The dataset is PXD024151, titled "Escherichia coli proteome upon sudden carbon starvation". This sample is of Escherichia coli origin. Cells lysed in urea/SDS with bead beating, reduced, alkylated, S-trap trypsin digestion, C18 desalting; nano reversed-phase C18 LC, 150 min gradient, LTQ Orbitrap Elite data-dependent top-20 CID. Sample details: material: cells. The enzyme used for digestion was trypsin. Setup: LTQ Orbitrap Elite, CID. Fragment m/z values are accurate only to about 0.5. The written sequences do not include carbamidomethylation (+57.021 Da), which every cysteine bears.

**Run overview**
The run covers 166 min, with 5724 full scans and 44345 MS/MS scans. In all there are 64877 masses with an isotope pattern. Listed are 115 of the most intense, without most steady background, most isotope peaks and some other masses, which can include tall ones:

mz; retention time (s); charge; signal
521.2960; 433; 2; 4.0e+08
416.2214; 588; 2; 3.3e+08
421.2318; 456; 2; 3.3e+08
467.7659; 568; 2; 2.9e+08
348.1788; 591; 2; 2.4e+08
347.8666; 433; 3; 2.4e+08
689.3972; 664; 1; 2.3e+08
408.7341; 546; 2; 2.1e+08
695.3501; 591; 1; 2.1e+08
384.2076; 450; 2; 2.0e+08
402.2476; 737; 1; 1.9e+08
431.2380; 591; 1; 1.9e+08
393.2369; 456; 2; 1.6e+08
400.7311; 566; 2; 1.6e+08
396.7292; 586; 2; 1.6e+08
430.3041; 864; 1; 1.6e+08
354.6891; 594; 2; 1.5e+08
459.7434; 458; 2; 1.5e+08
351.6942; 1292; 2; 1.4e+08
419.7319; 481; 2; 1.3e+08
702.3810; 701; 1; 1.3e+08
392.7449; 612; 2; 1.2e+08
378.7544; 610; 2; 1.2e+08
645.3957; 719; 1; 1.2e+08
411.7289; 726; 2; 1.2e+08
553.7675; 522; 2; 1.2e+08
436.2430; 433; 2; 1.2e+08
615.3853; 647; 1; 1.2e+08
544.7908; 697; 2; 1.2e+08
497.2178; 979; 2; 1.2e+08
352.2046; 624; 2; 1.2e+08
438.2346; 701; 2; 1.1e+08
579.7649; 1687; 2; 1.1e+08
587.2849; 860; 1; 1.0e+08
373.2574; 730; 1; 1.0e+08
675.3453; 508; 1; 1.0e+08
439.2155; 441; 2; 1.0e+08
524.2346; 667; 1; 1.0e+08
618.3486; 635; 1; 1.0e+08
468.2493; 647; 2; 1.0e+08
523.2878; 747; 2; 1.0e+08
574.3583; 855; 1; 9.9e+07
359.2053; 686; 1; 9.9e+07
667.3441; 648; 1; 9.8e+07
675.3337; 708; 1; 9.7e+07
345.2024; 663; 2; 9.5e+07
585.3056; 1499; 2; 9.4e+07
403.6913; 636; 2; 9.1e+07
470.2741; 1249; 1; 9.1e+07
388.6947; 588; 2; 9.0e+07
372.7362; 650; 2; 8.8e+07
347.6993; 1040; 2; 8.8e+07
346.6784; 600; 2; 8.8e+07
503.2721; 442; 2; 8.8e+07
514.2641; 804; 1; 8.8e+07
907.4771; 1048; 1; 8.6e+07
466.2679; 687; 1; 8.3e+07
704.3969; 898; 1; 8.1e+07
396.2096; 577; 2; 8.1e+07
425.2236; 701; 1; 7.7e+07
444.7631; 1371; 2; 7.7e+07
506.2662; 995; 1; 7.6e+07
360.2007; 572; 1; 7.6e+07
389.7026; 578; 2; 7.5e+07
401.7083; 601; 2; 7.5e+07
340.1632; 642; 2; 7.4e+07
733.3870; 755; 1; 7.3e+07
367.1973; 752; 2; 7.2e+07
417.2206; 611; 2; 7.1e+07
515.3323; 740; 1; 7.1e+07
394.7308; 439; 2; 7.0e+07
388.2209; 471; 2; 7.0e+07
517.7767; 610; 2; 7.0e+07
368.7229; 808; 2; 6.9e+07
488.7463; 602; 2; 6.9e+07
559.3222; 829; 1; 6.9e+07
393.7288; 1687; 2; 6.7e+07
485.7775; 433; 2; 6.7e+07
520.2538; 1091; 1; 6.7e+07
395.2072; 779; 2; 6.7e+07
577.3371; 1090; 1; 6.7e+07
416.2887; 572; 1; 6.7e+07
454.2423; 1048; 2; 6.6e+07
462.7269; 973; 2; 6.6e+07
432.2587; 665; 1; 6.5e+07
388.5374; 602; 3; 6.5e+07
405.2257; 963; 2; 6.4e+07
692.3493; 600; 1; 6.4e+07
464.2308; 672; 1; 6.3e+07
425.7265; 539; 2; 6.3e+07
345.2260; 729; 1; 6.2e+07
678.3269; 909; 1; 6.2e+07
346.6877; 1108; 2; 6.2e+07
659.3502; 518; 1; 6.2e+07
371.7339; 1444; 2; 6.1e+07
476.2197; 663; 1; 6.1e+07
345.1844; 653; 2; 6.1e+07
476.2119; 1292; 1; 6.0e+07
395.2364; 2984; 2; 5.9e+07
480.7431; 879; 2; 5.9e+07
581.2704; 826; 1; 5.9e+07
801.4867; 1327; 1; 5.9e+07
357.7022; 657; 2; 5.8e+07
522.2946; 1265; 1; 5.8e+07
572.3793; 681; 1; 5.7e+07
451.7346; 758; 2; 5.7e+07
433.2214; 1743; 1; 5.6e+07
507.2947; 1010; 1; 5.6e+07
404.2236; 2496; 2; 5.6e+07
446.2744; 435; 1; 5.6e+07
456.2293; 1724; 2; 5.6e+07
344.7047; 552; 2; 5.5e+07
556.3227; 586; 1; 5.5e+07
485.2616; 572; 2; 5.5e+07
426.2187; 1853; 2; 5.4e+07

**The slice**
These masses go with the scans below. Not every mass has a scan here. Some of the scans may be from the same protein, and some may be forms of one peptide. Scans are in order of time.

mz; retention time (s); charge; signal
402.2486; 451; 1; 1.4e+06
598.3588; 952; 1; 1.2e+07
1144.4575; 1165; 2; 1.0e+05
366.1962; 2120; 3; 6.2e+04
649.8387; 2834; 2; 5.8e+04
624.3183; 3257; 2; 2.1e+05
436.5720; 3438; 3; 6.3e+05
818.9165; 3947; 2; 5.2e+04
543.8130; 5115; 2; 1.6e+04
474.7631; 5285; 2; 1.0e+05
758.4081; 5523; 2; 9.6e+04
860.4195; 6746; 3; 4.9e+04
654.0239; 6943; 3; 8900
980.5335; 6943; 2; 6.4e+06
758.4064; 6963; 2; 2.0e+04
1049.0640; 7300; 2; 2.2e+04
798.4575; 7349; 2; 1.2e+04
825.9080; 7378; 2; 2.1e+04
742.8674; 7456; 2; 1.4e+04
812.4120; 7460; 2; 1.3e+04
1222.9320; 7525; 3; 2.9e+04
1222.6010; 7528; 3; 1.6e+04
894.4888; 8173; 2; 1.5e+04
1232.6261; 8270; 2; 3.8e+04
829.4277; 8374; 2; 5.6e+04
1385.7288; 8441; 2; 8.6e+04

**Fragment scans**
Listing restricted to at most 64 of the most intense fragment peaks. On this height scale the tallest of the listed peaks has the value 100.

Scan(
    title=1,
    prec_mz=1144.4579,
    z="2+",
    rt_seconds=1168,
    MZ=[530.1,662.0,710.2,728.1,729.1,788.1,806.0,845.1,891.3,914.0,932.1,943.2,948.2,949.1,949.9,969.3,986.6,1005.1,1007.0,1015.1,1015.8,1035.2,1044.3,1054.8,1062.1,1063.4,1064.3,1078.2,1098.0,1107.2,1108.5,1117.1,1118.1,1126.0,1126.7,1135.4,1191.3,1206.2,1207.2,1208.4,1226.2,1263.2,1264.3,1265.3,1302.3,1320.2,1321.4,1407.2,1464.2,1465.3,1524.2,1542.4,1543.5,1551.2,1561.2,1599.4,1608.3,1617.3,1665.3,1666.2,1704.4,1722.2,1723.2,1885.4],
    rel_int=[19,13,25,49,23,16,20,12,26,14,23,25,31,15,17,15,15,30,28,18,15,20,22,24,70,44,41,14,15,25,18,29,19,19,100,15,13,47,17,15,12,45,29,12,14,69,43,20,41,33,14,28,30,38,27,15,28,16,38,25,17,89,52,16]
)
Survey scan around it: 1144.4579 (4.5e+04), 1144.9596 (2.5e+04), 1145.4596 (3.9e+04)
Assigned peaks: none made
Match: no reliable match

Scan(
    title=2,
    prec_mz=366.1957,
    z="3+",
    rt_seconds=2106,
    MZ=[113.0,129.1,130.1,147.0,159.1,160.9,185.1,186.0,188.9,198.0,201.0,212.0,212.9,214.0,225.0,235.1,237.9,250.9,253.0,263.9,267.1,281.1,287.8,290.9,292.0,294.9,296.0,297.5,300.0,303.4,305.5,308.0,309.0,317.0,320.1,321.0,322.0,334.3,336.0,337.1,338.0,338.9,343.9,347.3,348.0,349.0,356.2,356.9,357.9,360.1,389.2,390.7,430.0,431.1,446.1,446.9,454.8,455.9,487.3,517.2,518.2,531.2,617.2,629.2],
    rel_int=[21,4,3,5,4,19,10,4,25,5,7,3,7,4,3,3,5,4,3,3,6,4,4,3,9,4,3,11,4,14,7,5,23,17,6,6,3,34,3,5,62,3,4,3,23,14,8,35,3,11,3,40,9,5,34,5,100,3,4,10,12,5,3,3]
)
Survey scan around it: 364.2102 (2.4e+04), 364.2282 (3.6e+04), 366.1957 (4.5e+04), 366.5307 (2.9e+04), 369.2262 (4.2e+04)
Assigned peaks:
454.8 y9^2
390.7 y8^2
334.3 y7^2
188.9 b2
160.9 a2
317.0 b3
303.4 y9^3
360.1 parent-18^3
185.1 y5^3
430.0 b4
Match: GMQIGGAAVHR (90%)
Protein: UDP-N-acetylenolpyruvoylglucosamine reductase (murB, P08373)

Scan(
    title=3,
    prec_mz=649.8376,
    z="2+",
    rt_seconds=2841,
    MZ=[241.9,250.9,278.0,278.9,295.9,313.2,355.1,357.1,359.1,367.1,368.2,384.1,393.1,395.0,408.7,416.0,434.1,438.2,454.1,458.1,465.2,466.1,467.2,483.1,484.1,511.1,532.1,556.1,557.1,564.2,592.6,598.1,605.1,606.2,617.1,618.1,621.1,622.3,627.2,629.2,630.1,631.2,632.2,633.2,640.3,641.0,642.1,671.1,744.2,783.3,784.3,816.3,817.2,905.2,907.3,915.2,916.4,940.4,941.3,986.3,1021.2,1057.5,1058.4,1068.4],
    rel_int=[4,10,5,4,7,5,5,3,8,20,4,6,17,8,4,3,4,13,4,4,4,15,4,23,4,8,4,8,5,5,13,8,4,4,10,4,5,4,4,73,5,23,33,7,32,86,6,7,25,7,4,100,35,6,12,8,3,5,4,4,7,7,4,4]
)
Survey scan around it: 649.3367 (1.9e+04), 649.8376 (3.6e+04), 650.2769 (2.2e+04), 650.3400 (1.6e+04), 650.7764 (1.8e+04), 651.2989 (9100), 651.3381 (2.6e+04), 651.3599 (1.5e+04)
Assigned peaks:
816.3 y8
641.0 parent-18^2
817.2 y8 iso1
632.2 y6
483.1 b5
367.1 b4-17
466.1 b5-17
915.2 y9
359.1 y3
1057.5 y11
633.2 y6 iso1
384.1 b4
940.4 b10
484.1 b5 iso1
986.3 y10
467.2 b5-17 iso1
241.9 b2
465.2 b5-18
408.7 y8^2
368.2 b4-17 iso1
1058.4 y11 iso1
941.3 b10 iso1
916.4 y9 iso1
Match: QLAAVPSSADPSR (90%)
Protein: Flagellar hook-associated protein 1 (flgK, P33235)

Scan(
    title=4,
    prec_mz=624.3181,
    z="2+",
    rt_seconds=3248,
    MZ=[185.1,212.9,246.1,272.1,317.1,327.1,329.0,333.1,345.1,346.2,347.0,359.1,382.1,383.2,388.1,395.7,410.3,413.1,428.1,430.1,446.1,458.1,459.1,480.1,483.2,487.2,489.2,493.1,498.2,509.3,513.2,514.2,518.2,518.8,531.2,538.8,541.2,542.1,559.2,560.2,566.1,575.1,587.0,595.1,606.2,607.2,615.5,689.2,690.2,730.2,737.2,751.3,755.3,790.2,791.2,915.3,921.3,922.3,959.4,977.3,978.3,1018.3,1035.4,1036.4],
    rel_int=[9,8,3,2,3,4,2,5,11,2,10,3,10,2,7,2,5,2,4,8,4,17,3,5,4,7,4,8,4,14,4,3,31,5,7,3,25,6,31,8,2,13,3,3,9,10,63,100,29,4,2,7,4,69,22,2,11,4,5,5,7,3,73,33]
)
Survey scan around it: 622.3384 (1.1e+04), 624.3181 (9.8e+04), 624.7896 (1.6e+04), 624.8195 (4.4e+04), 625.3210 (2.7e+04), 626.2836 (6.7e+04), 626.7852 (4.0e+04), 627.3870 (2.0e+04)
Assigned peaks:
689.2 y6
1035.4 y10
790.2 y7
615.5 parent-18^2
1036.4 y10 iso1
518.2 y10^2
559.2 b6
690.2 y6 iso1
541.2 b6-18
791.2 y7 iso1
458.1 b5
509.3 y10-18^2
575.1 y5-17 or y11^2
345.1 y6^2
921.3 y8
185.1 a2
493.1 y4
212.9 b2
560.2 b6 iso1
430.1 a5
978.3 y9
531.2 a6
542.1 b6-18 iso1
333.1 y3
327.1 b4
922.3 y8 iso1
755.3 b8
246.1 y2
459.1 b5 iso1
1018.3 y10-17
737.2 b8-18
915.3 b9
Match: VIGGMTPVCSAR (99%)
Protein: UDP-N-acetyl-D-mannosamine dehydrogenase (wecC, P67066)

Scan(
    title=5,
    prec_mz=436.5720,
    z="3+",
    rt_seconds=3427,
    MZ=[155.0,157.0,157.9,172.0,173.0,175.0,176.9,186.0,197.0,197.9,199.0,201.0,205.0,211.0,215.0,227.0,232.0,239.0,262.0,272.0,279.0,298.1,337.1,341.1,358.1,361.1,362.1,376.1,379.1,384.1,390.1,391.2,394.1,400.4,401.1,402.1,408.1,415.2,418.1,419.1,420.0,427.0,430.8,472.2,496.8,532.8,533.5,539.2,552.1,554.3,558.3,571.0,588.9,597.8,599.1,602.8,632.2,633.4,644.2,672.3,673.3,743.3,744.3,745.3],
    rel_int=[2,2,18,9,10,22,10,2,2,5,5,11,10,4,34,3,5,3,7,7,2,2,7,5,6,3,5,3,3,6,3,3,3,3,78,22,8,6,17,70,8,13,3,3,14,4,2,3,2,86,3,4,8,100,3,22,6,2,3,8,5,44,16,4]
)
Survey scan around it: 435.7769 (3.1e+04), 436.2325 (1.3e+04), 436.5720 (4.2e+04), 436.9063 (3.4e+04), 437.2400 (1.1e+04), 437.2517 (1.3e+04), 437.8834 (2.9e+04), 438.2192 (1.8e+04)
Assigned peaks:
597.8 y10^2
554.3 y9^2
496.8 y8^2
201.0 b2
Match: LSDYGVQLREK (80%)
Protein: Small ribosomal subunit protein uS4 (rpsD, P0A7W0), if the peptide is right

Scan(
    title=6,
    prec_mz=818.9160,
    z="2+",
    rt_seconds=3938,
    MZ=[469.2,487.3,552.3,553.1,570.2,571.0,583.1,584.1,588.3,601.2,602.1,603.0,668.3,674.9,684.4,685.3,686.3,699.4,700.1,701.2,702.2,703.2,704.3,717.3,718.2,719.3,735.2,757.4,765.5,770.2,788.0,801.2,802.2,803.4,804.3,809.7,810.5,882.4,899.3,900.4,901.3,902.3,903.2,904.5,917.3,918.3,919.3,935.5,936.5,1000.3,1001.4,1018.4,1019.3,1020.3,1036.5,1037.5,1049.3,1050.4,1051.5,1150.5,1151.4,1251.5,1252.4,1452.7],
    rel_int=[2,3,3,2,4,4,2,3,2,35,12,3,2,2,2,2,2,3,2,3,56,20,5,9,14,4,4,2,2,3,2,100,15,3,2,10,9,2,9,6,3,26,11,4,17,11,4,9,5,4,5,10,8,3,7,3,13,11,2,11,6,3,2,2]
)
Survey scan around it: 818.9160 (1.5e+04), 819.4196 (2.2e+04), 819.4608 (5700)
Assigned peaks:
801.2 y8
702.2 y7
601.2 y6
902.3 y9
703.2 y7 iso1
917.3 b9-18
802.2 y8 iso1
718.2 b7-17
1049.3 y10
602.1 y6 iso1
1050.4 y10 iso1
1150.5 y11
903.2 y9 iso1
1018.4 b10-18
809.7 parent-18^2
717.3 b7-18
935.5 b9
1036.5 b10
1151.4 y11 iso1
936.5 b9 iso1
570.2 b6-18
735.2 b7
719.3 b7-17 iso1
584.1 y6-17
1251.5 y12
1037.5 b10 iso1
1252.4 y12 iso1
1452.7 y14
588.3 b6
583.1 y6-18
685.3 y7-17
469.2 b5-18
Match: LASNTTFTVTPDANGK (99%)
Protein: Flagellar hook-associated protein 1 (flgK, P33235)

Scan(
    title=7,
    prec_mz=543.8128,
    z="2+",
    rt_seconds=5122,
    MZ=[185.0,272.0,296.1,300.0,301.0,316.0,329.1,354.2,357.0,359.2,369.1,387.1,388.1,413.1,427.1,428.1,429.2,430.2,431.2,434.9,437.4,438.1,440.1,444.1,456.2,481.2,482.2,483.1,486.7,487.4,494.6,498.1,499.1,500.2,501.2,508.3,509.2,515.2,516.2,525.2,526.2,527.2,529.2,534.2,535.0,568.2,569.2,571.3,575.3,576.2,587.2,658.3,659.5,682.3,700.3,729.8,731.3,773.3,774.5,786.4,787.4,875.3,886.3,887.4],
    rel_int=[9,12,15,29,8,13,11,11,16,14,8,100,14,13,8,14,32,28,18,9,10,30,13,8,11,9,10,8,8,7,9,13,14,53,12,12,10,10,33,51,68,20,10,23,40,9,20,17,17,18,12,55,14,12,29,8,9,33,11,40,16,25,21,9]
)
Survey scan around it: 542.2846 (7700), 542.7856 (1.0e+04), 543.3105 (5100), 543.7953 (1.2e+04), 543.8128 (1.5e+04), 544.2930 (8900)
Assigned peaks:
658.3 y6
535.0 parent-17^2
786.4 y7
300.0 b2
534.2 parent-18^2
787.4 y7 iso1
659.5 y6 iso1
359.2 y3
428.1 b3
272.0 a2
529.2 y5
Match: IWQEVALAR as its M+1 isotope (80%)
Protein: tRNA(Ile)-lysidine synthase (tilS, Q8X8W8), if the peptide is right

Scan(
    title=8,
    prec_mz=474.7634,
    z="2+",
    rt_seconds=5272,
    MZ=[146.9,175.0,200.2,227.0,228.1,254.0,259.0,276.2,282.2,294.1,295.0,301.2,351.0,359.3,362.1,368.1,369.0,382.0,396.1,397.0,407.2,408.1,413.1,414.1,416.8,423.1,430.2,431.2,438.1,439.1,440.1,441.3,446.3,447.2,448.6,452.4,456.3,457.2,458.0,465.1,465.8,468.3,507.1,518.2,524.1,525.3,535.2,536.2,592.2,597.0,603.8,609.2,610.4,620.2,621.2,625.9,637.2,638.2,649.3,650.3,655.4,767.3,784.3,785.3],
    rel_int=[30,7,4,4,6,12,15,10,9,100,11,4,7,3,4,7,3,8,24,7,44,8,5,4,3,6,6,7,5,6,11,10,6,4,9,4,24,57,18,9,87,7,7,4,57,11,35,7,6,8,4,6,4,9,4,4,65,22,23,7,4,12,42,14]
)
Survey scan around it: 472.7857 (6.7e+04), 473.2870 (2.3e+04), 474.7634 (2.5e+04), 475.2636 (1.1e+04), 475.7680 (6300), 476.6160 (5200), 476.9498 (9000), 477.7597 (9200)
Assigned peaks:
294.1 y2
465.8 parent-18^2
637.2 b6-18
524.1 b5-18
407.2 y3
784.3 b7-18
535.2 y4
146.9 y1
396.1 b4-18
649.3 y5
525.3 b5-18 iso1
282.2 b3-18
408.1 y3 iso1
650.3 y5 iso1
536.2 y4 iso1
518.2 y4-17
655.4 b6
414.1 b4
Match: EGLNQIFK (99%)
Protein: Iron-sulfur cluster assembly protein SufA (sufA, P77667)

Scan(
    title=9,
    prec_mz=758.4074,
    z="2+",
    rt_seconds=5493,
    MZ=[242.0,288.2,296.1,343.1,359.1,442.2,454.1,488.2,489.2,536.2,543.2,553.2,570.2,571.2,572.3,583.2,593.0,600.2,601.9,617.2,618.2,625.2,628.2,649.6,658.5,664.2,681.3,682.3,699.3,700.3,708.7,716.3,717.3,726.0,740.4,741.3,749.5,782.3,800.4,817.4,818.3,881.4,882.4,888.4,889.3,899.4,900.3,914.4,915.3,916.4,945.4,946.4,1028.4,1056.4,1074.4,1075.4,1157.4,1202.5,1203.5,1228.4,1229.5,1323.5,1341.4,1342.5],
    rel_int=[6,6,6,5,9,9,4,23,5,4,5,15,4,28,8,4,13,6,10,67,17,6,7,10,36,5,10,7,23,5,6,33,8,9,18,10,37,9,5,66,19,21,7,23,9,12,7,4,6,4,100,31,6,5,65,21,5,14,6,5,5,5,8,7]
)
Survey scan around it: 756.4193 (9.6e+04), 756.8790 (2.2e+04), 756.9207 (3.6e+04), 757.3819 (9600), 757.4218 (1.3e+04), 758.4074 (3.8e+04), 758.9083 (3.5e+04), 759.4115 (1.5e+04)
Assigned peaks:
945.4 y9
617.2 y5
817.4 y7
1074.4 y10
749.5 parent-18^2
658.5 y12^2
716.3 y6
946.4 y9 iso1
571.2 b5
888.4 y8
488.2 y4
699.3 b7
1075.4 y10 iso1
881.4 b9-18
818.3 y7 iso1
618.2 y5 iso1
553.2 b5-18
1202.5 y11
899.4 b9
681.3 b7-18
601.9 y11^2
442.2 b4
889.3 y8 iso1
782.3 b8-18
359.1 y3
717.3 y6 iso1
572.3 b5 iso1
628.2 b6
900.3 b9 iso1
1203.5 y11 iso1
288.2 y2
296.1 b3-18
1028.4 b10
1323.5 b13-18
543.2 a5
1228.4 b12
1056.4 y10-18
700.3 b7 iso1
489.2 y4 iso1
1229.5 b12 iso1
1157.4 b11
Match: VTLQEGATVEEAIR (99%)
Protein: UPF0125 protein RatB (ratB, P52119) (or a close relative)

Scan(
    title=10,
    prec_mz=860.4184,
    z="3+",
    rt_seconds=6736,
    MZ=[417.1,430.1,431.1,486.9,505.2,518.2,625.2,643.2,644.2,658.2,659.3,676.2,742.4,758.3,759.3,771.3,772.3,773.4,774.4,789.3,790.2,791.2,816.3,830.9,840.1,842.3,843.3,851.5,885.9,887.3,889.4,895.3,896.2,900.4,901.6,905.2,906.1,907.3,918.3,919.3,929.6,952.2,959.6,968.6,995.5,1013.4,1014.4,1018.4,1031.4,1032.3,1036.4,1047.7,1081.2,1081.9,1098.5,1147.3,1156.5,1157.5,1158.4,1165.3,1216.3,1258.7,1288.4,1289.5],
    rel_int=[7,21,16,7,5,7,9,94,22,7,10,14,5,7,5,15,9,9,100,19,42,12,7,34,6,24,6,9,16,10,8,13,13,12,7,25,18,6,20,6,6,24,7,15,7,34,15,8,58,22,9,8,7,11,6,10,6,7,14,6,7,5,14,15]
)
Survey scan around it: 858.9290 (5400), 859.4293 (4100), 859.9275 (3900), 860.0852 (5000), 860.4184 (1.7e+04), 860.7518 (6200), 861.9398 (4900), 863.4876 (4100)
Assigned peaks:
774.4 y13^2
1031.4 b9
790.2 y6
1013.4 b9-18
830.9 y14^2
1032.3 b9 iso1
918.3 b8
789.3 b7
885.9 b16-18^2
771.3 b7-18
1014.4 b9-18 iso1
676.2 y5-17
895.3 y15^2 or b16^2
900.4 b8-18
791.2 y6 iso1
1081.9 y19^2
772.3 b7-18 iso1
417.1 b3
919.3 b8 iso1
Match: EMRADVSELVEMLLATPNM[Oxidation]EQR as its M+1 isotope (40%)
Protein: Hydrogenase-4 component G (hyfG, P77329), if the peptide is right

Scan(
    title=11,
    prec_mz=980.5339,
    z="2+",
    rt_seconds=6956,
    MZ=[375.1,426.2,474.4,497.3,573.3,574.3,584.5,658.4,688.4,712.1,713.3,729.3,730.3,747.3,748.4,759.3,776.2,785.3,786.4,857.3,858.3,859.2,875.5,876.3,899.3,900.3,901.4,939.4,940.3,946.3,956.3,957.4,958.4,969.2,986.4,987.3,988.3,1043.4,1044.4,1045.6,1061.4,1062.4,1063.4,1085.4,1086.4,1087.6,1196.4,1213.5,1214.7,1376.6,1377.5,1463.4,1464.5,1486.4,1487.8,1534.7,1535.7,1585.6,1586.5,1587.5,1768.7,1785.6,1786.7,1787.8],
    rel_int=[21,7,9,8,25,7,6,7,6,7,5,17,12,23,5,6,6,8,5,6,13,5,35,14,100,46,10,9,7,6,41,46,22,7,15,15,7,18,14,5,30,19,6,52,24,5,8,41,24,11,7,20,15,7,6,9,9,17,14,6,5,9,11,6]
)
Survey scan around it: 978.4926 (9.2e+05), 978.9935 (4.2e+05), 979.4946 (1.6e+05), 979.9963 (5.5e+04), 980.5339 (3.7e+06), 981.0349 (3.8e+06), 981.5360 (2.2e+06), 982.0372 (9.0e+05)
Assigned peaks:
899.3 y8
1085.4 y10
900.3 y8 iso1
957.4 b9-17
956.3 b9-18
1213.5 y11
875.5 b8
1061.4 b10
573.3 y5
1086.4 y10 iso1
747.3 b7
958.4 b9-17 iso1
375.1 y3
1463.4 y13
1062.4 b10 iso1
1043.4 b10-18
1585.6 b15
729.3 b7-18
1464.5 y13 iso1
986.4 y9
876.3 b8 iso1
1586.5 b15 iso1
858.3 b8-17
1376.6 y12
1534.7 y14
1535.7 y14 iso1
1196.4 y11-17
497.3 b5
785.3 y7-17
969.2 y9-17
574.3 y5 iso1
426.2 b4
1377.5 y12 iso1
857.3 b8-18
688.4 y6
946.3 a9
748.4 b7 iso1
859.2 b8-17 iso1
1768.7 b17-17
Match: VVNIASYQVSPNDVVSIR (99%)
Protein: Small ribosomal subunit protein uS4 (rpsD, P0A7W0)

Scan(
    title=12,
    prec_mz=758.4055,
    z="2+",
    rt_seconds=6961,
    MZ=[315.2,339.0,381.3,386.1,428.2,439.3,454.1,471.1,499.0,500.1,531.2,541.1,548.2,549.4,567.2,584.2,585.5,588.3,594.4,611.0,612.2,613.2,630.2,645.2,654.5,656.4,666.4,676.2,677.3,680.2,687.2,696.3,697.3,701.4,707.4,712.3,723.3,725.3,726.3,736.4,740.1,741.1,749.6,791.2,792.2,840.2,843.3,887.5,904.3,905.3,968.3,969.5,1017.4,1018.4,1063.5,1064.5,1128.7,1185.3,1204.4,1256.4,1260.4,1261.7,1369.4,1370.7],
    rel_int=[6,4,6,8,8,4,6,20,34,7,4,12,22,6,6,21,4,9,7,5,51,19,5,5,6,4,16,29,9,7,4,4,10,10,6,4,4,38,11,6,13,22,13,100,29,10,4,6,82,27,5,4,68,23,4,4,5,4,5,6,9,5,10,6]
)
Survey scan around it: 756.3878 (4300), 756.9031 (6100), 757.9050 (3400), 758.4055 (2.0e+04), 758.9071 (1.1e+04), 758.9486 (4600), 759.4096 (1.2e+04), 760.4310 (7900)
Assigned peaks:
791.2 y6
904.3 y7
1017.4 y8
612.2 b6
725.3 b7
499.0 b5
792.2 y6 iso1
676.2 y5
905.3 y7 iso1
1018.4 y8 iso1
548.2 y4
584.2 a6
471.1 a5
613.2 b6 iso1
666.4 y11^2
749.6 parent-18^2
726.3 b7 iso1
697.3 a7
840.2 b8
1369.4 b12
1260.4 y10
677.3 y5 iso1
500.1 b5 iso1
707.4 b7-18
1256.4 b11
549.4 y4 iso1
968.3 b9
531.2 y4-17
Match: LAAGWLIDQCQLK (99%)
Protein: UDP-N-acetylenolpyruvoylglucosamine reductase (murB, P08373)

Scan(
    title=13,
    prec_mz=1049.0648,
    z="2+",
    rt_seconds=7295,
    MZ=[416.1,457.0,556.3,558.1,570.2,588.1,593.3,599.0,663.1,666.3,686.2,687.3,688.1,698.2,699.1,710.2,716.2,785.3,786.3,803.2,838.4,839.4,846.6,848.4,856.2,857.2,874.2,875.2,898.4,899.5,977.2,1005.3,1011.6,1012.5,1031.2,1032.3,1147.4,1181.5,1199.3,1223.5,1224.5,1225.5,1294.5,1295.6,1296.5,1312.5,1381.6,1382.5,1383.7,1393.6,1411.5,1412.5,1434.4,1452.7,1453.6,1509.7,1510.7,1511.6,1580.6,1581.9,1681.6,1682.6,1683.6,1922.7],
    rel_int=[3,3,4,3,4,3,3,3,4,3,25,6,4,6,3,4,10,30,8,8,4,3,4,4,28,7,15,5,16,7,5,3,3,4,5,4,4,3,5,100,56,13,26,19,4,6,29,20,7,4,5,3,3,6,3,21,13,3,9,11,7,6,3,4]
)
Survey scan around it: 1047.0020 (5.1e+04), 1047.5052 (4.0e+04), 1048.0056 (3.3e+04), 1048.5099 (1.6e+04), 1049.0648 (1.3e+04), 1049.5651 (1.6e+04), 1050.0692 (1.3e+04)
Assigned peaks:
1223.5 y11
1224.5 y11 iso1
785.3 y7
1381.6 y13
856.2 b10-18
1294.5 y12 or b14-18
686.2 y6
1509.7 y15
1382.5 y13 iso1
898.4 y8
874.2 b10
1510.7 y15 iso1
716.2 b8
1580.6 y16
786.3 y7 iso1
803.2 b9
899.5 y8 iso1
687.3 y6 iso1
698.2 b8-18
1312.5 b14
1452.7 y14
875.2 b10 iso1
1199.3 b13
1411.5 b15
570.2 b6-18
1393.6 b15-18
416.1 b4
588.1 b6
1181.5 b13-18
1011.6 y9
1453.6 y14 iso1
1412.5 b15 iso1
558.1 y5
Match: CVGVTAGASAPDILVQNVVAR (99%)
Protein: 4-hydroxy-3-methylbut-2-enyl diphosphate reductase (ispH, P62625)

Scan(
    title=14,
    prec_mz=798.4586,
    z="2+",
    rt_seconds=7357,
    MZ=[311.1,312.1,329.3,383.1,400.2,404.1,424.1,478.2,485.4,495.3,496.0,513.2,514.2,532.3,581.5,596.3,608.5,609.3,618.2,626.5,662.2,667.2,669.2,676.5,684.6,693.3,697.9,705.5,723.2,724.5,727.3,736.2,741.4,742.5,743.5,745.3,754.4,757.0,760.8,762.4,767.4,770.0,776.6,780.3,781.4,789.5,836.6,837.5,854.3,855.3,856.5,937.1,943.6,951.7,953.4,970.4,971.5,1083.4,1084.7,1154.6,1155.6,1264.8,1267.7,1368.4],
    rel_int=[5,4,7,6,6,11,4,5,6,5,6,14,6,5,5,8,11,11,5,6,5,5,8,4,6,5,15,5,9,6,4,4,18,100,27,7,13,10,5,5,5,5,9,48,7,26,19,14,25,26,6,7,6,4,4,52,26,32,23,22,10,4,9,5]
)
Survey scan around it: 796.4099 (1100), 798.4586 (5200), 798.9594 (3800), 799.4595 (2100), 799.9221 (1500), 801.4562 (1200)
Assigned peaks:
742.5 y7
970.4 y9
1083.4 y10
743.5 y7 iso1
971.5 y9 iso1
855.3 y8
789.5 parent-18^2
854.3 b8
1154.6 y11
836.6 b8-18
741.4 b7
513.2 b5
609.3 b6-17
608.5 b6-18
404.1 y4
1155.6 y11 iso1
723.2 b7-18
1267.7 y12
626.5 b6
856.5 y8 iso1
532.3 y5
311.1 b3-18
495.3 b5-18
424.1 b4-18
953.4 y9-17
Match: INTLALDIPLQAADK (99%)
Protein: Intermembrane phospholipid transporter YhdP (yhdP, P46474)

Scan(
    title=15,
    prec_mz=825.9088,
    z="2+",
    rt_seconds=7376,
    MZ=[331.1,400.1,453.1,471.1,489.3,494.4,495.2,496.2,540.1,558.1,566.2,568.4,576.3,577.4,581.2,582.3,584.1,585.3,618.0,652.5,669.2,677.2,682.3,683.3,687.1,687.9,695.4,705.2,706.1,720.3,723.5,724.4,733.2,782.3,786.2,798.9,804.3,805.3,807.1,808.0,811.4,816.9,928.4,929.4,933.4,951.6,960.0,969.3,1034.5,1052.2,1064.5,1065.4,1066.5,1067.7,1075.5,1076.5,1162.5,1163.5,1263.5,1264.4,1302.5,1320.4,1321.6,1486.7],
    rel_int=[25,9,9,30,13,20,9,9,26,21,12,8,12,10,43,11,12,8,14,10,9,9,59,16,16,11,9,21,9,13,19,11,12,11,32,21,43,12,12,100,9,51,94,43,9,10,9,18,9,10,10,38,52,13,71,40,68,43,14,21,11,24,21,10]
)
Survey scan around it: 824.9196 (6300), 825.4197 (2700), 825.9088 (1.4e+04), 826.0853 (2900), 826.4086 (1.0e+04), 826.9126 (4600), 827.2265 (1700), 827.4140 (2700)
Assigned peaks:
928.4 y8
1075.5 y9
1162.5 y10
682.3 y6
816.9 parent-18^2
1163.5 y10 iso1
804.3 b9-18
581.2 y5
929.4 y8 iso1
1076.5 y9 iso1
471.1 b6-18
331.1 b4 or y3
1320.4 b13
1321.6 b13 iso1
705.2 b8-18
558.1 b7-18
969.3 b10
683.3 y6 iso1
1263.5 y11
805.3 b9-18 iso1
576.3 b7
1302.5 b13-18
582.3 y5 iso1
811.4 y7-18
706.1 b8-18 iso1
Match: ADGSGTSFVFTSYLAK (99%)
Protein: Phosphate-binding protein PstS (pstS, P0AG82)

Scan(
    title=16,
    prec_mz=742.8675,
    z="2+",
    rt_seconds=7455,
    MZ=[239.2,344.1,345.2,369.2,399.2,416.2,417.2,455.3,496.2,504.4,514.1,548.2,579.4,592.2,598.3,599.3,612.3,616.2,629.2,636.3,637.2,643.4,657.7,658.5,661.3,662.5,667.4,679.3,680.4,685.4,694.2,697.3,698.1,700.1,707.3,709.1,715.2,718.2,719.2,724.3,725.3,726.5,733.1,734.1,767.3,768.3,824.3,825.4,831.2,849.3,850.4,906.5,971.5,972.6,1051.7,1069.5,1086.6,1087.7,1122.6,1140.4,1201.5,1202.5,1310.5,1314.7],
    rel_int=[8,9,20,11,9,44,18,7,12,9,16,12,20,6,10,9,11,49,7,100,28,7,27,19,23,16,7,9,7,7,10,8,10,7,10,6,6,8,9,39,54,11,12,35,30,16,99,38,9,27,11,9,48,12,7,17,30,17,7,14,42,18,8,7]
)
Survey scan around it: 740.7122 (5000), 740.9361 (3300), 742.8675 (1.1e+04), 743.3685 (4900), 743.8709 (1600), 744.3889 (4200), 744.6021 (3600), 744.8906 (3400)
Assigned peaks:
636.3 y6
824.3 y8
971.5 y9
416.2 y4
1201.5 y11
825.4 y8 iso1
734.1 parent-18^2
1086.6 y10
767.3 y7
637.2 y6 iso1
849.3 b8
657.7 y12^2
661.3 b6
579.4 y5
345.2 y3
1202.5 y11 iso1
1087.7 y10 iso1
514.1 b5
768.3 y7 iso1
1140.4 b11
972.6 y9 iso1
496.2 b5-18
850.4 b8 iso1
906.5 b9
399.2 b4
1310.5 b13
718.2 b7
643.4 b6-18
1122.6 b11-18
1314.7 y12
592.2 y11-18^2
Match: VALDDFGMGYAGLR (99%)
Protein: Probable cyclic di-GMP phosphodiesterase PdeK (pdeK, P37649)

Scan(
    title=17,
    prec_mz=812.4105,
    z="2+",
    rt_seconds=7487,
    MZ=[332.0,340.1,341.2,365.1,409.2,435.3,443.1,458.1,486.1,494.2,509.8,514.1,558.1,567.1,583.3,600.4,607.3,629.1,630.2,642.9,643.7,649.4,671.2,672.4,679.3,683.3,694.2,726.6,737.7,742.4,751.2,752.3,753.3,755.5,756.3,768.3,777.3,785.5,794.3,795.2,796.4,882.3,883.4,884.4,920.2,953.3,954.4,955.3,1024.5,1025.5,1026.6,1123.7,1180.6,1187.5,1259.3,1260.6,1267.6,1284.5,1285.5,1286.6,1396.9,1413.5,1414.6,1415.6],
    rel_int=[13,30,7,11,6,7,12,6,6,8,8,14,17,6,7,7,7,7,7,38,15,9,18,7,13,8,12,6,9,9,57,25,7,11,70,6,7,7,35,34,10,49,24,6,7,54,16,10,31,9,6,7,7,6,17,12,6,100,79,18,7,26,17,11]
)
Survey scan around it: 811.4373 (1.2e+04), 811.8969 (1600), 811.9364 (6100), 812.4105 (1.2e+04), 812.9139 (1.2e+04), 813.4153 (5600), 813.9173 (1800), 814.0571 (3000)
Assigned peaks:
1284.5 y12
1285.5 y12 iso1
756.3 y14^2
751.2 y7
953.3 y9
882.3 y8
642.9 y12^2
1024.5 y10
340.1 b3
1413.5 y13
752.3 y7 iso1
883.4 y8 iso1
671.2 b6
1414.6 y13 iso1
954.4 y9 iso1
694.2 y6
365.1 y3
1025.5 y10 iso1
494.2 y4
607.3 y5
1187.5 y11
409.2 a4
Match: IPEPYAAMGSLEFAK (99%)
Protein: Glutamate-pyruvate aminotransferase AlaC (alaC, P77434)

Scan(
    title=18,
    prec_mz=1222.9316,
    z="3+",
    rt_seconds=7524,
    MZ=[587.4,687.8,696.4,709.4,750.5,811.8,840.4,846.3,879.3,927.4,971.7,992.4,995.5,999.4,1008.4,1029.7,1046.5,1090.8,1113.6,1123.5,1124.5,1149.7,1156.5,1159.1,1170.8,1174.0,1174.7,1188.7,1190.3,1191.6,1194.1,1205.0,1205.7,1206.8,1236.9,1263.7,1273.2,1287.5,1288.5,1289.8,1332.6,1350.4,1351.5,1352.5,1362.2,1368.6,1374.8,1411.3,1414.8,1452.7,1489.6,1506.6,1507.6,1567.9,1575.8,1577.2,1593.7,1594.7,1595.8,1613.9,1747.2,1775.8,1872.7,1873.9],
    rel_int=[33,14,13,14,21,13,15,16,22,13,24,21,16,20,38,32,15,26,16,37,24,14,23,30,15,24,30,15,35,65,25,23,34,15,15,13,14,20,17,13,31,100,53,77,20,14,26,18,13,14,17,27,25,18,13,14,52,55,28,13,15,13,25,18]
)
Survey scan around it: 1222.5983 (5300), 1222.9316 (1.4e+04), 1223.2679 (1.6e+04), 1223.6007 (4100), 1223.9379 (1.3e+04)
Assigned peaks:
1350.4 y11
1594.7 y14 iso1
1351.5 y11 iso1
1593.7 y14
1008.4 y8
1123.5 y9
1190.3 y21^2
587.4 y5
1332.6 y11-18
1174.7 b12
1506.6 y13
1374.8 b14
1507.6 y13 iso1
1872.7 b18
971.7 b19-18^2
1124.5 y9 iso1
1156.5 b12-18
879.3 y7
750.5 y6
1287.5 b13
1873.9 b18 iso1
1288.5 b13 iso1
846.3 b9
1046.5 b11
1149.7 b23-18^2
1775.8 y16-18
927.4 b10-18
Match: TSSATQGNVVTQLSNQQQSISGVNLDEEYGNLQR as its M+1 isotope (30%); or TSSATQGNVVTQLSN[Deamidated]QQQSISGVNLDEEYGNLQR (25%); or TSSATQGNVVTQLSNQQ[Deamidated]QSISGVNLDEEYGNLQR (10%); or TSSATQGNVVTQLSNQQQ[Deamidated]SISGVNLDEEYGNLQR (10%)
Protein: Flagellar hook-associated protein 1 (flgK, P33235), if the peptide is right

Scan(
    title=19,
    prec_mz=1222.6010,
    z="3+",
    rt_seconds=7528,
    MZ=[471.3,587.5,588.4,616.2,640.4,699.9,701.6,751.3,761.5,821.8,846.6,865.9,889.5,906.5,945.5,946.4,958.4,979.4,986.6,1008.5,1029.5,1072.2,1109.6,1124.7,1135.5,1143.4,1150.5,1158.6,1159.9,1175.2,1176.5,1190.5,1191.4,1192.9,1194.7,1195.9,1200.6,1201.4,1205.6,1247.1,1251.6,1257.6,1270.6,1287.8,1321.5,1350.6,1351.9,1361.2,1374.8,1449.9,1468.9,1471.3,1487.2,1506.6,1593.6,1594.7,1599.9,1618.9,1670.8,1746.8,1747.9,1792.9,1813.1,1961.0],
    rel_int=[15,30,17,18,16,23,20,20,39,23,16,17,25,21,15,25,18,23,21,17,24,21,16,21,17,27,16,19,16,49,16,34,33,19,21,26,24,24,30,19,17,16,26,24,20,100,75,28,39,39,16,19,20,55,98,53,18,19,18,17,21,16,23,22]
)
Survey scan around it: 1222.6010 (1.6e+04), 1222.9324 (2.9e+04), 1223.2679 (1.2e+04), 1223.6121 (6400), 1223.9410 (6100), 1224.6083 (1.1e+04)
Assigned peaks:
1350.6 y11
1593.6 y14
1506.6 y13
1594.7 y14 iso1
1374.8 b14
1449.9 y12
1190.5 y21^2
587.5 y5
1361.2 y24^2
1287.8 b13
1029.5 b11-17
1158.6 b23^2
1599.9 b16-17
1008.5 y8
1746.8 b33^2
846.6 b9
945.5 b10
Match: TSSATQGNVVTQLSNQQQSISGVNLDEEYGNLQR (90%)
Protein: Flagellar hook-associated protein 1 (flgK, P33235)

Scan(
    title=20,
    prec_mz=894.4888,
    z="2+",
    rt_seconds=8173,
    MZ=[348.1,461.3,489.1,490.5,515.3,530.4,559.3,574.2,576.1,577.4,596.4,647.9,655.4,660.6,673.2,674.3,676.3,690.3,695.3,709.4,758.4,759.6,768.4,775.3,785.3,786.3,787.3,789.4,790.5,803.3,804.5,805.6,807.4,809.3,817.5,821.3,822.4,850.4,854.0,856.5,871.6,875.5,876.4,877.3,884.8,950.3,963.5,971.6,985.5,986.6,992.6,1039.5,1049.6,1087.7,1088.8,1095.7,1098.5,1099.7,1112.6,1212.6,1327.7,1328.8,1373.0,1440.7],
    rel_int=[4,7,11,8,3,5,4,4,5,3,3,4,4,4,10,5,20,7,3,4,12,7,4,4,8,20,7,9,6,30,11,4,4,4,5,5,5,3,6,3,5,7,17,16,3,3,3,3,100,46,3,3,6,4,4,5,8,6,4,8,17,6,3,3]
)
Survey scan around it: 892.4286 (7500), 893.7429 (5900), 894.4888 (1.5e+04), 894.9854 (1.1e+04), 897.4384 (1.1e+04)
Assigned peaks:
985.5 y9
986.6 y9 iso1
803.3 b7
676.3 y6
786.3 b7-17
1327.7 y12
804.5 b7 iso1
673.2 b6-17
789.4 y7
1098.5 y10
1212.6 y11
785.3 b7-18
787.3 b7-17 iso1
690.3 b6
461.3 b4
1099.7 y10 iso1
1328.8 y12 iso1
576.1 b5
674.3 b6-17 iso1
1112.6 b10
775.3 a7
348.1 b3
1440.7 y13
Match: SPYLDNLPVISVDLSR (99%)
Protein: tRNA-uridine aminocarboxypropyltransferase (tapT, Q47319)

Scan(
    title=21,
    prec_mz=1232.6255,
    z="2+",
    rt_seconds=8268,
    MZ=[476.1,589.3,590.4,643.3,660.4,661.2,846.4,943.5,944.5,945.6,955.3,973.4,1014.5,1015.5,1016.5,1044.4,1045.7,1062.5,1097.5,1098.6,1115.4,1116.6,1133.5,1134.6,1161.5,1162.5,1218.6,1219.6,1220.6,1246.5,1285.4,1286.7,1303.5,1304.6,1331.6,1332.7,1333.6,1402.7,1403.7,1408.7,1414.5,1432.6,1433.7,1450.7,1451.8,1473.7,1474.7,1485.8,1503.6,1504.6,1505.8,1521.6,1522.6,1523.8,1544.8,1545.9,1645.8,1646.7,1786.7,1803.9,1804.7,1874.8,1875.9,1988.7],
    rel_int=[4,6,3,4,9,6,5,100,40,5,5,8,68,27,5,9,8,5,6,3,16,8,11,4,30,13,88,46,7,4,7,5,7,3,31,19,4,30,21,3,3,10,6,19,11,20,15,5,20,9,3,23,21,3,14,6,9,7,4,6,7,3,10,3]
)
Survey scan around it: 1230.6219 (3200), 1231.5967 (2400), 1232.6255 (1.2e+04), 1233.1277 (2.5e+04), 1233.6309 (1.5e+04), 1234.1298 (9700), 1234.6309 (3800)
Assigned peaks:
943.5 y9
1218.6 y12
1014.5 y10
1219.6 y12 iso1
944.5 y9 iso1
1331.6 y13
1402.7 y14
1161.5 y11
1015.5 y10 iso1
1521.6 b17
1403.7 y14 iso1
1522.6 b17 iso1
1473.7 y15
1503.6 b17-18
1332.7 y13 iso1
1450.7 b16
1115.4 b13-18
1474.7 y15 iso1
1544.8 y16
1162.5 y11 iso1
1133.5 b13
1451.8 b16 iso1
1875.9 b21
1432.6 b16-18
1645.8 y17
660.4 y6
1044.4 b12-18
1504.6 b17-18 iso1
973.4 b11-18
1303.5 b15
1285.4 b15-18
1646.7 y17 iso1
1803.9 y19
1433.7 b16-18 iso1
1545.9 y16 iso1
661.2 b7
589.3 y5
1062.5 b12
846.4 y8
476.1 y4
1246.5 b14
1134.6 b13 iso1
1874.8 y20
1304.6 b15 iso1
Match: ICAGGMAGTTAAALGFAPSVALAETR (99%)
Protein: Formate dehydrogenase-O major subunit (fdoG, P32176)

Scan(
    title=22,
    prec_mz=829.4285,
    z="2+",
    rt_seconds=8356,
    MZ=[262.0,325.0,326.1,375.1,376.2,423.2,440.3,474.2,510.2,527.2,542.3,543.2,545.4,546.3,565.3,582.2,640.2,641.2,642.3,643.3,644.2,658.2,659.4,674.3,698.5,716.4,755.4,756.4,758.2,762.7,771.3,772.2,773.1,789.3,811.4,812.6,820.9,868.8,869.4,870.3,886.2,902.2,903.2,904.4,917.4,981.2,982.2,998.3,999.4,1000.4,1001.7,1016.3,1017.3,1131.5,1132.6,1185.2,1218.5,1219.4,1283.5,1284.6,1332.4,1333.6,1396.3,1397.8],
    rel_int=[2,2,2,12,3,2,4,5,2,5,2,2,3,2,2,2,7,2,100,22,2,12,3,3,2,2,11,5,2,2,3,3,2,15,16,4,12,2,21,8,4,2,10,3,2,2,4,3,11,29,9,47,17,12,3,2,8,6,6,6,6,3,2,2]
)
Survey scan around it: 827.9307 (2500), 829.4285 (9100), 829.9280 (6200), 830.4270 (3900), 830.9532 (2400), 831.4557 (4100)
Assigned peaks:
642.3 y6
1016.3 b9
1000.4 y9
643.3 y6 iso1
869.4 y8
1017.3 b9 iso1
789.3 b7
375.1 y3
658.2 b6
1131.5 y10
755.4 y7
999.4 b9-17
903.2 b8
870.3 y8 iso1
1218.5 y11
640.2 b6-18
1219.4 y11 iso1
1332.4 y12
1283.5 b12
474.2 y4
756.4 y7 iso1
886.2 b8-17
376.2 y3 iso1
659.4 b6 iso1
904.4 b8 iso1
998.3 b9-18
545.4 y5
1132.6 y10 iso1
1333.6 y12 iso1
771.3 b7-18
262.0 y2
423.2 b4-17
510.2 b5-17
Match: DPLNSMMNIPAVLSR (99%)
Protein: NADH-quinone oxidoreductase subunit L (nuoL, P33607)

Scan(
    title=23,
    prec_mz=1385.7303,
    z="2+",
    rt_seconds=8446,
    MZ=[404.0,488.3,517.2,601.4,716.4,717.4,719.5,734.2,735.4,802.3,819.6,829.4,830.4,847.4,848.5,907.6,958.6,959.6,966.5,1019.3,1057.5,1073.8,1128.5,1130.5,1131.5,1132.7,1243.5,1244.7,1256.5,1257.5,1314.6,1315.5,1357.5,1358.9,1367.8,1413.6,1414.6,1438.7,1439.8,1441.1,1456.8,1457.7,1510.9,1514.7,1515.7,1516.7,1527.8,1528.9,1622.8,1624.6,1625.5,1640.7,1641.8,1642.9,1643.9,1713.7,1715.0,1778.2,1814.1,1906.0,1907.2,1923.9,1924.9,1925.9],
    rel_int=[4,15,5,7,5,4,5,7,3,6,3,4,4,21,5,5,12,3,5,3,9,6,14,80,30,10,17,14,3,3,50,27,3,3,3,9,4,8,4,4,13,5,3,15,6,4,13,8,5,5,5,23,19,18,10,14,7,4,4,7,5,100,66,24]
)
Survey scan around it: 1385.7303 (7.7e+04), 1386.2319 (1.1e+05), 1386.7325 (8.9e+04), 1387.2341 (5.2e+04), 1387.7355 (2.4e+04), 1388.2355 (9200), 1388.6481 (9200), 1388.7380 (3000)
Assigned peaks:
1923.9 y19
1130.5 y11
1924.9 y19 iso1
1314.6 y13
1131.5 y11 iso1
1315.5 y13 iso1
1640.7 b15
847.4 b7
1641.8 b15 iso1
1243.5 y12
488.3 y4
1514.7 y15
1713.7 y17
1244.7 y12 iso1
1128.5 b10
1456.8 b13
1527.8 b14
958.6 y9
1057.5 b9
1413.6 y14
1528.9 b14 iso1
1438.7 b13-18
734.2 b6
601.4 y5
1906.0 y19-18
1515.7 y15 iso1
1622.8 b15-18
1457.7 b13 iso1
716.4 y6
848.5 b7 iso1
1414.6 y14 iso1
829.4 b7-18
735.4 b6 iso1
1256.5 b11
959.6 y9 iso1
1257.5 b11 iso1
Match: LAQEYEIPLAQTVAIGDGANDLPMIK (99%)
Protein: Phosphoserine phosphatase (serB, P0AGB1)

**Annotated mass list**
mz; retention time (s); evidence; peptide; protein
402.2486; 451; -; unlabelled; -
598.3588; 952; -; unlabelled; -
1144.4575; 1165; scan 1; unlabelled; -
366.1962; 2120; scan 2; GMQIGGAAVHR; murB
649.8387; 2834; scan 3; QLAAVPSSADPSR; flgK
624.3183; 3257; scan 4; VIGGMTPVCSAR; wecC
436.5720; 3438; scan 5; LSDYGVQLREK (uncertain); rpsD, if the peptide is right
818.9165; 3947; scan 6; LASNTTFTVTPDANGK; flgK
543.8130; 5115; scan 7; IWQEVALAR as its M+1 isotope (uncertain); tilS, if the peptide is right
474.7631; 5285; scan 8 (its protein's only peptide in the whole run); EGLNQIFK; sufA (rests on one peptide)
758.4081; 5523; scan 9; VTLQEGATVEEAIR; ratB (or a close relative)
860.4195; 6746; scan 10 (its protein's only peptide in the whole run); EMRADVSELVEMLLATPNM[Oxidation]EQR as its M+1 isotope (only a guess); hyfG, if the peptide is right (rests on one peptide)
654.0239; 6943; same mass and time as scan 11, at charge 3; VVNIASYQVSPNDVVSIR; rpsD
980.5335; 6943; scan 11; VVNIASYQVSPNDVVSIR; rpsD
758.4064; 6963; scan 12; LAAGWLIDQCQLK; murB
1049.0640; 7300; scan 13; CVGVTAGASAPDILVQNVVAR; ispH
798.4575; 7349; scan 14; INTLALDIPLQAADK; yhdP
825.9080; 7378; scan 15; ADGSGTSFVFTSYLAK; pstS
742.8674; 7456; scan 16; VALDDFGMGYAGLR; pdeK
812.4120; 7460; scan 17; IPEPYAAMGSLEFAK; alaC
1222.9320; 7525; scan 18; TSSATQGNVVTQLSNQQQSISGVNLDEEYGNLQR as its M+1 isotope (only a guess); flgK, if the peptide is right
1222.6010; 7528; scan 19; TSSATQGNVVTQLSNQQQSISGVNLDEEYGNLQR; flgK
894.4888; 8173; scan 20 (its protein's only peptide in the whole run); SPYLDNLPVISVDLSR; tapT (rests on one peptide)
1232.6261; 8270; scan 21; ICAGGMAGTTAAALGFAPSVALAETR; fdoG
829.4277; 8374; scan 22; DPLNSMMNIPAVLSR; nuoL
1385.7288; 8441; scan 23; LAQEYEIPLAQTVAIGDGANDLPMIK; serB

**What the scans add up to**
- Scans 2 and 12: 2 peptides of UDP-N-acetylenolpyruvoylglucosamine reductase (murB, P08373). These scans cover residues 263-286 of its 342 residues.
- Scans 3, 6 and 19: 3 peptides of Flagellar hook-associated protein 1 (flgK, P33235). These scans cover residues 243-255, 376-391 and 488-521 of its 547 residues. Scan 18 may belong here too.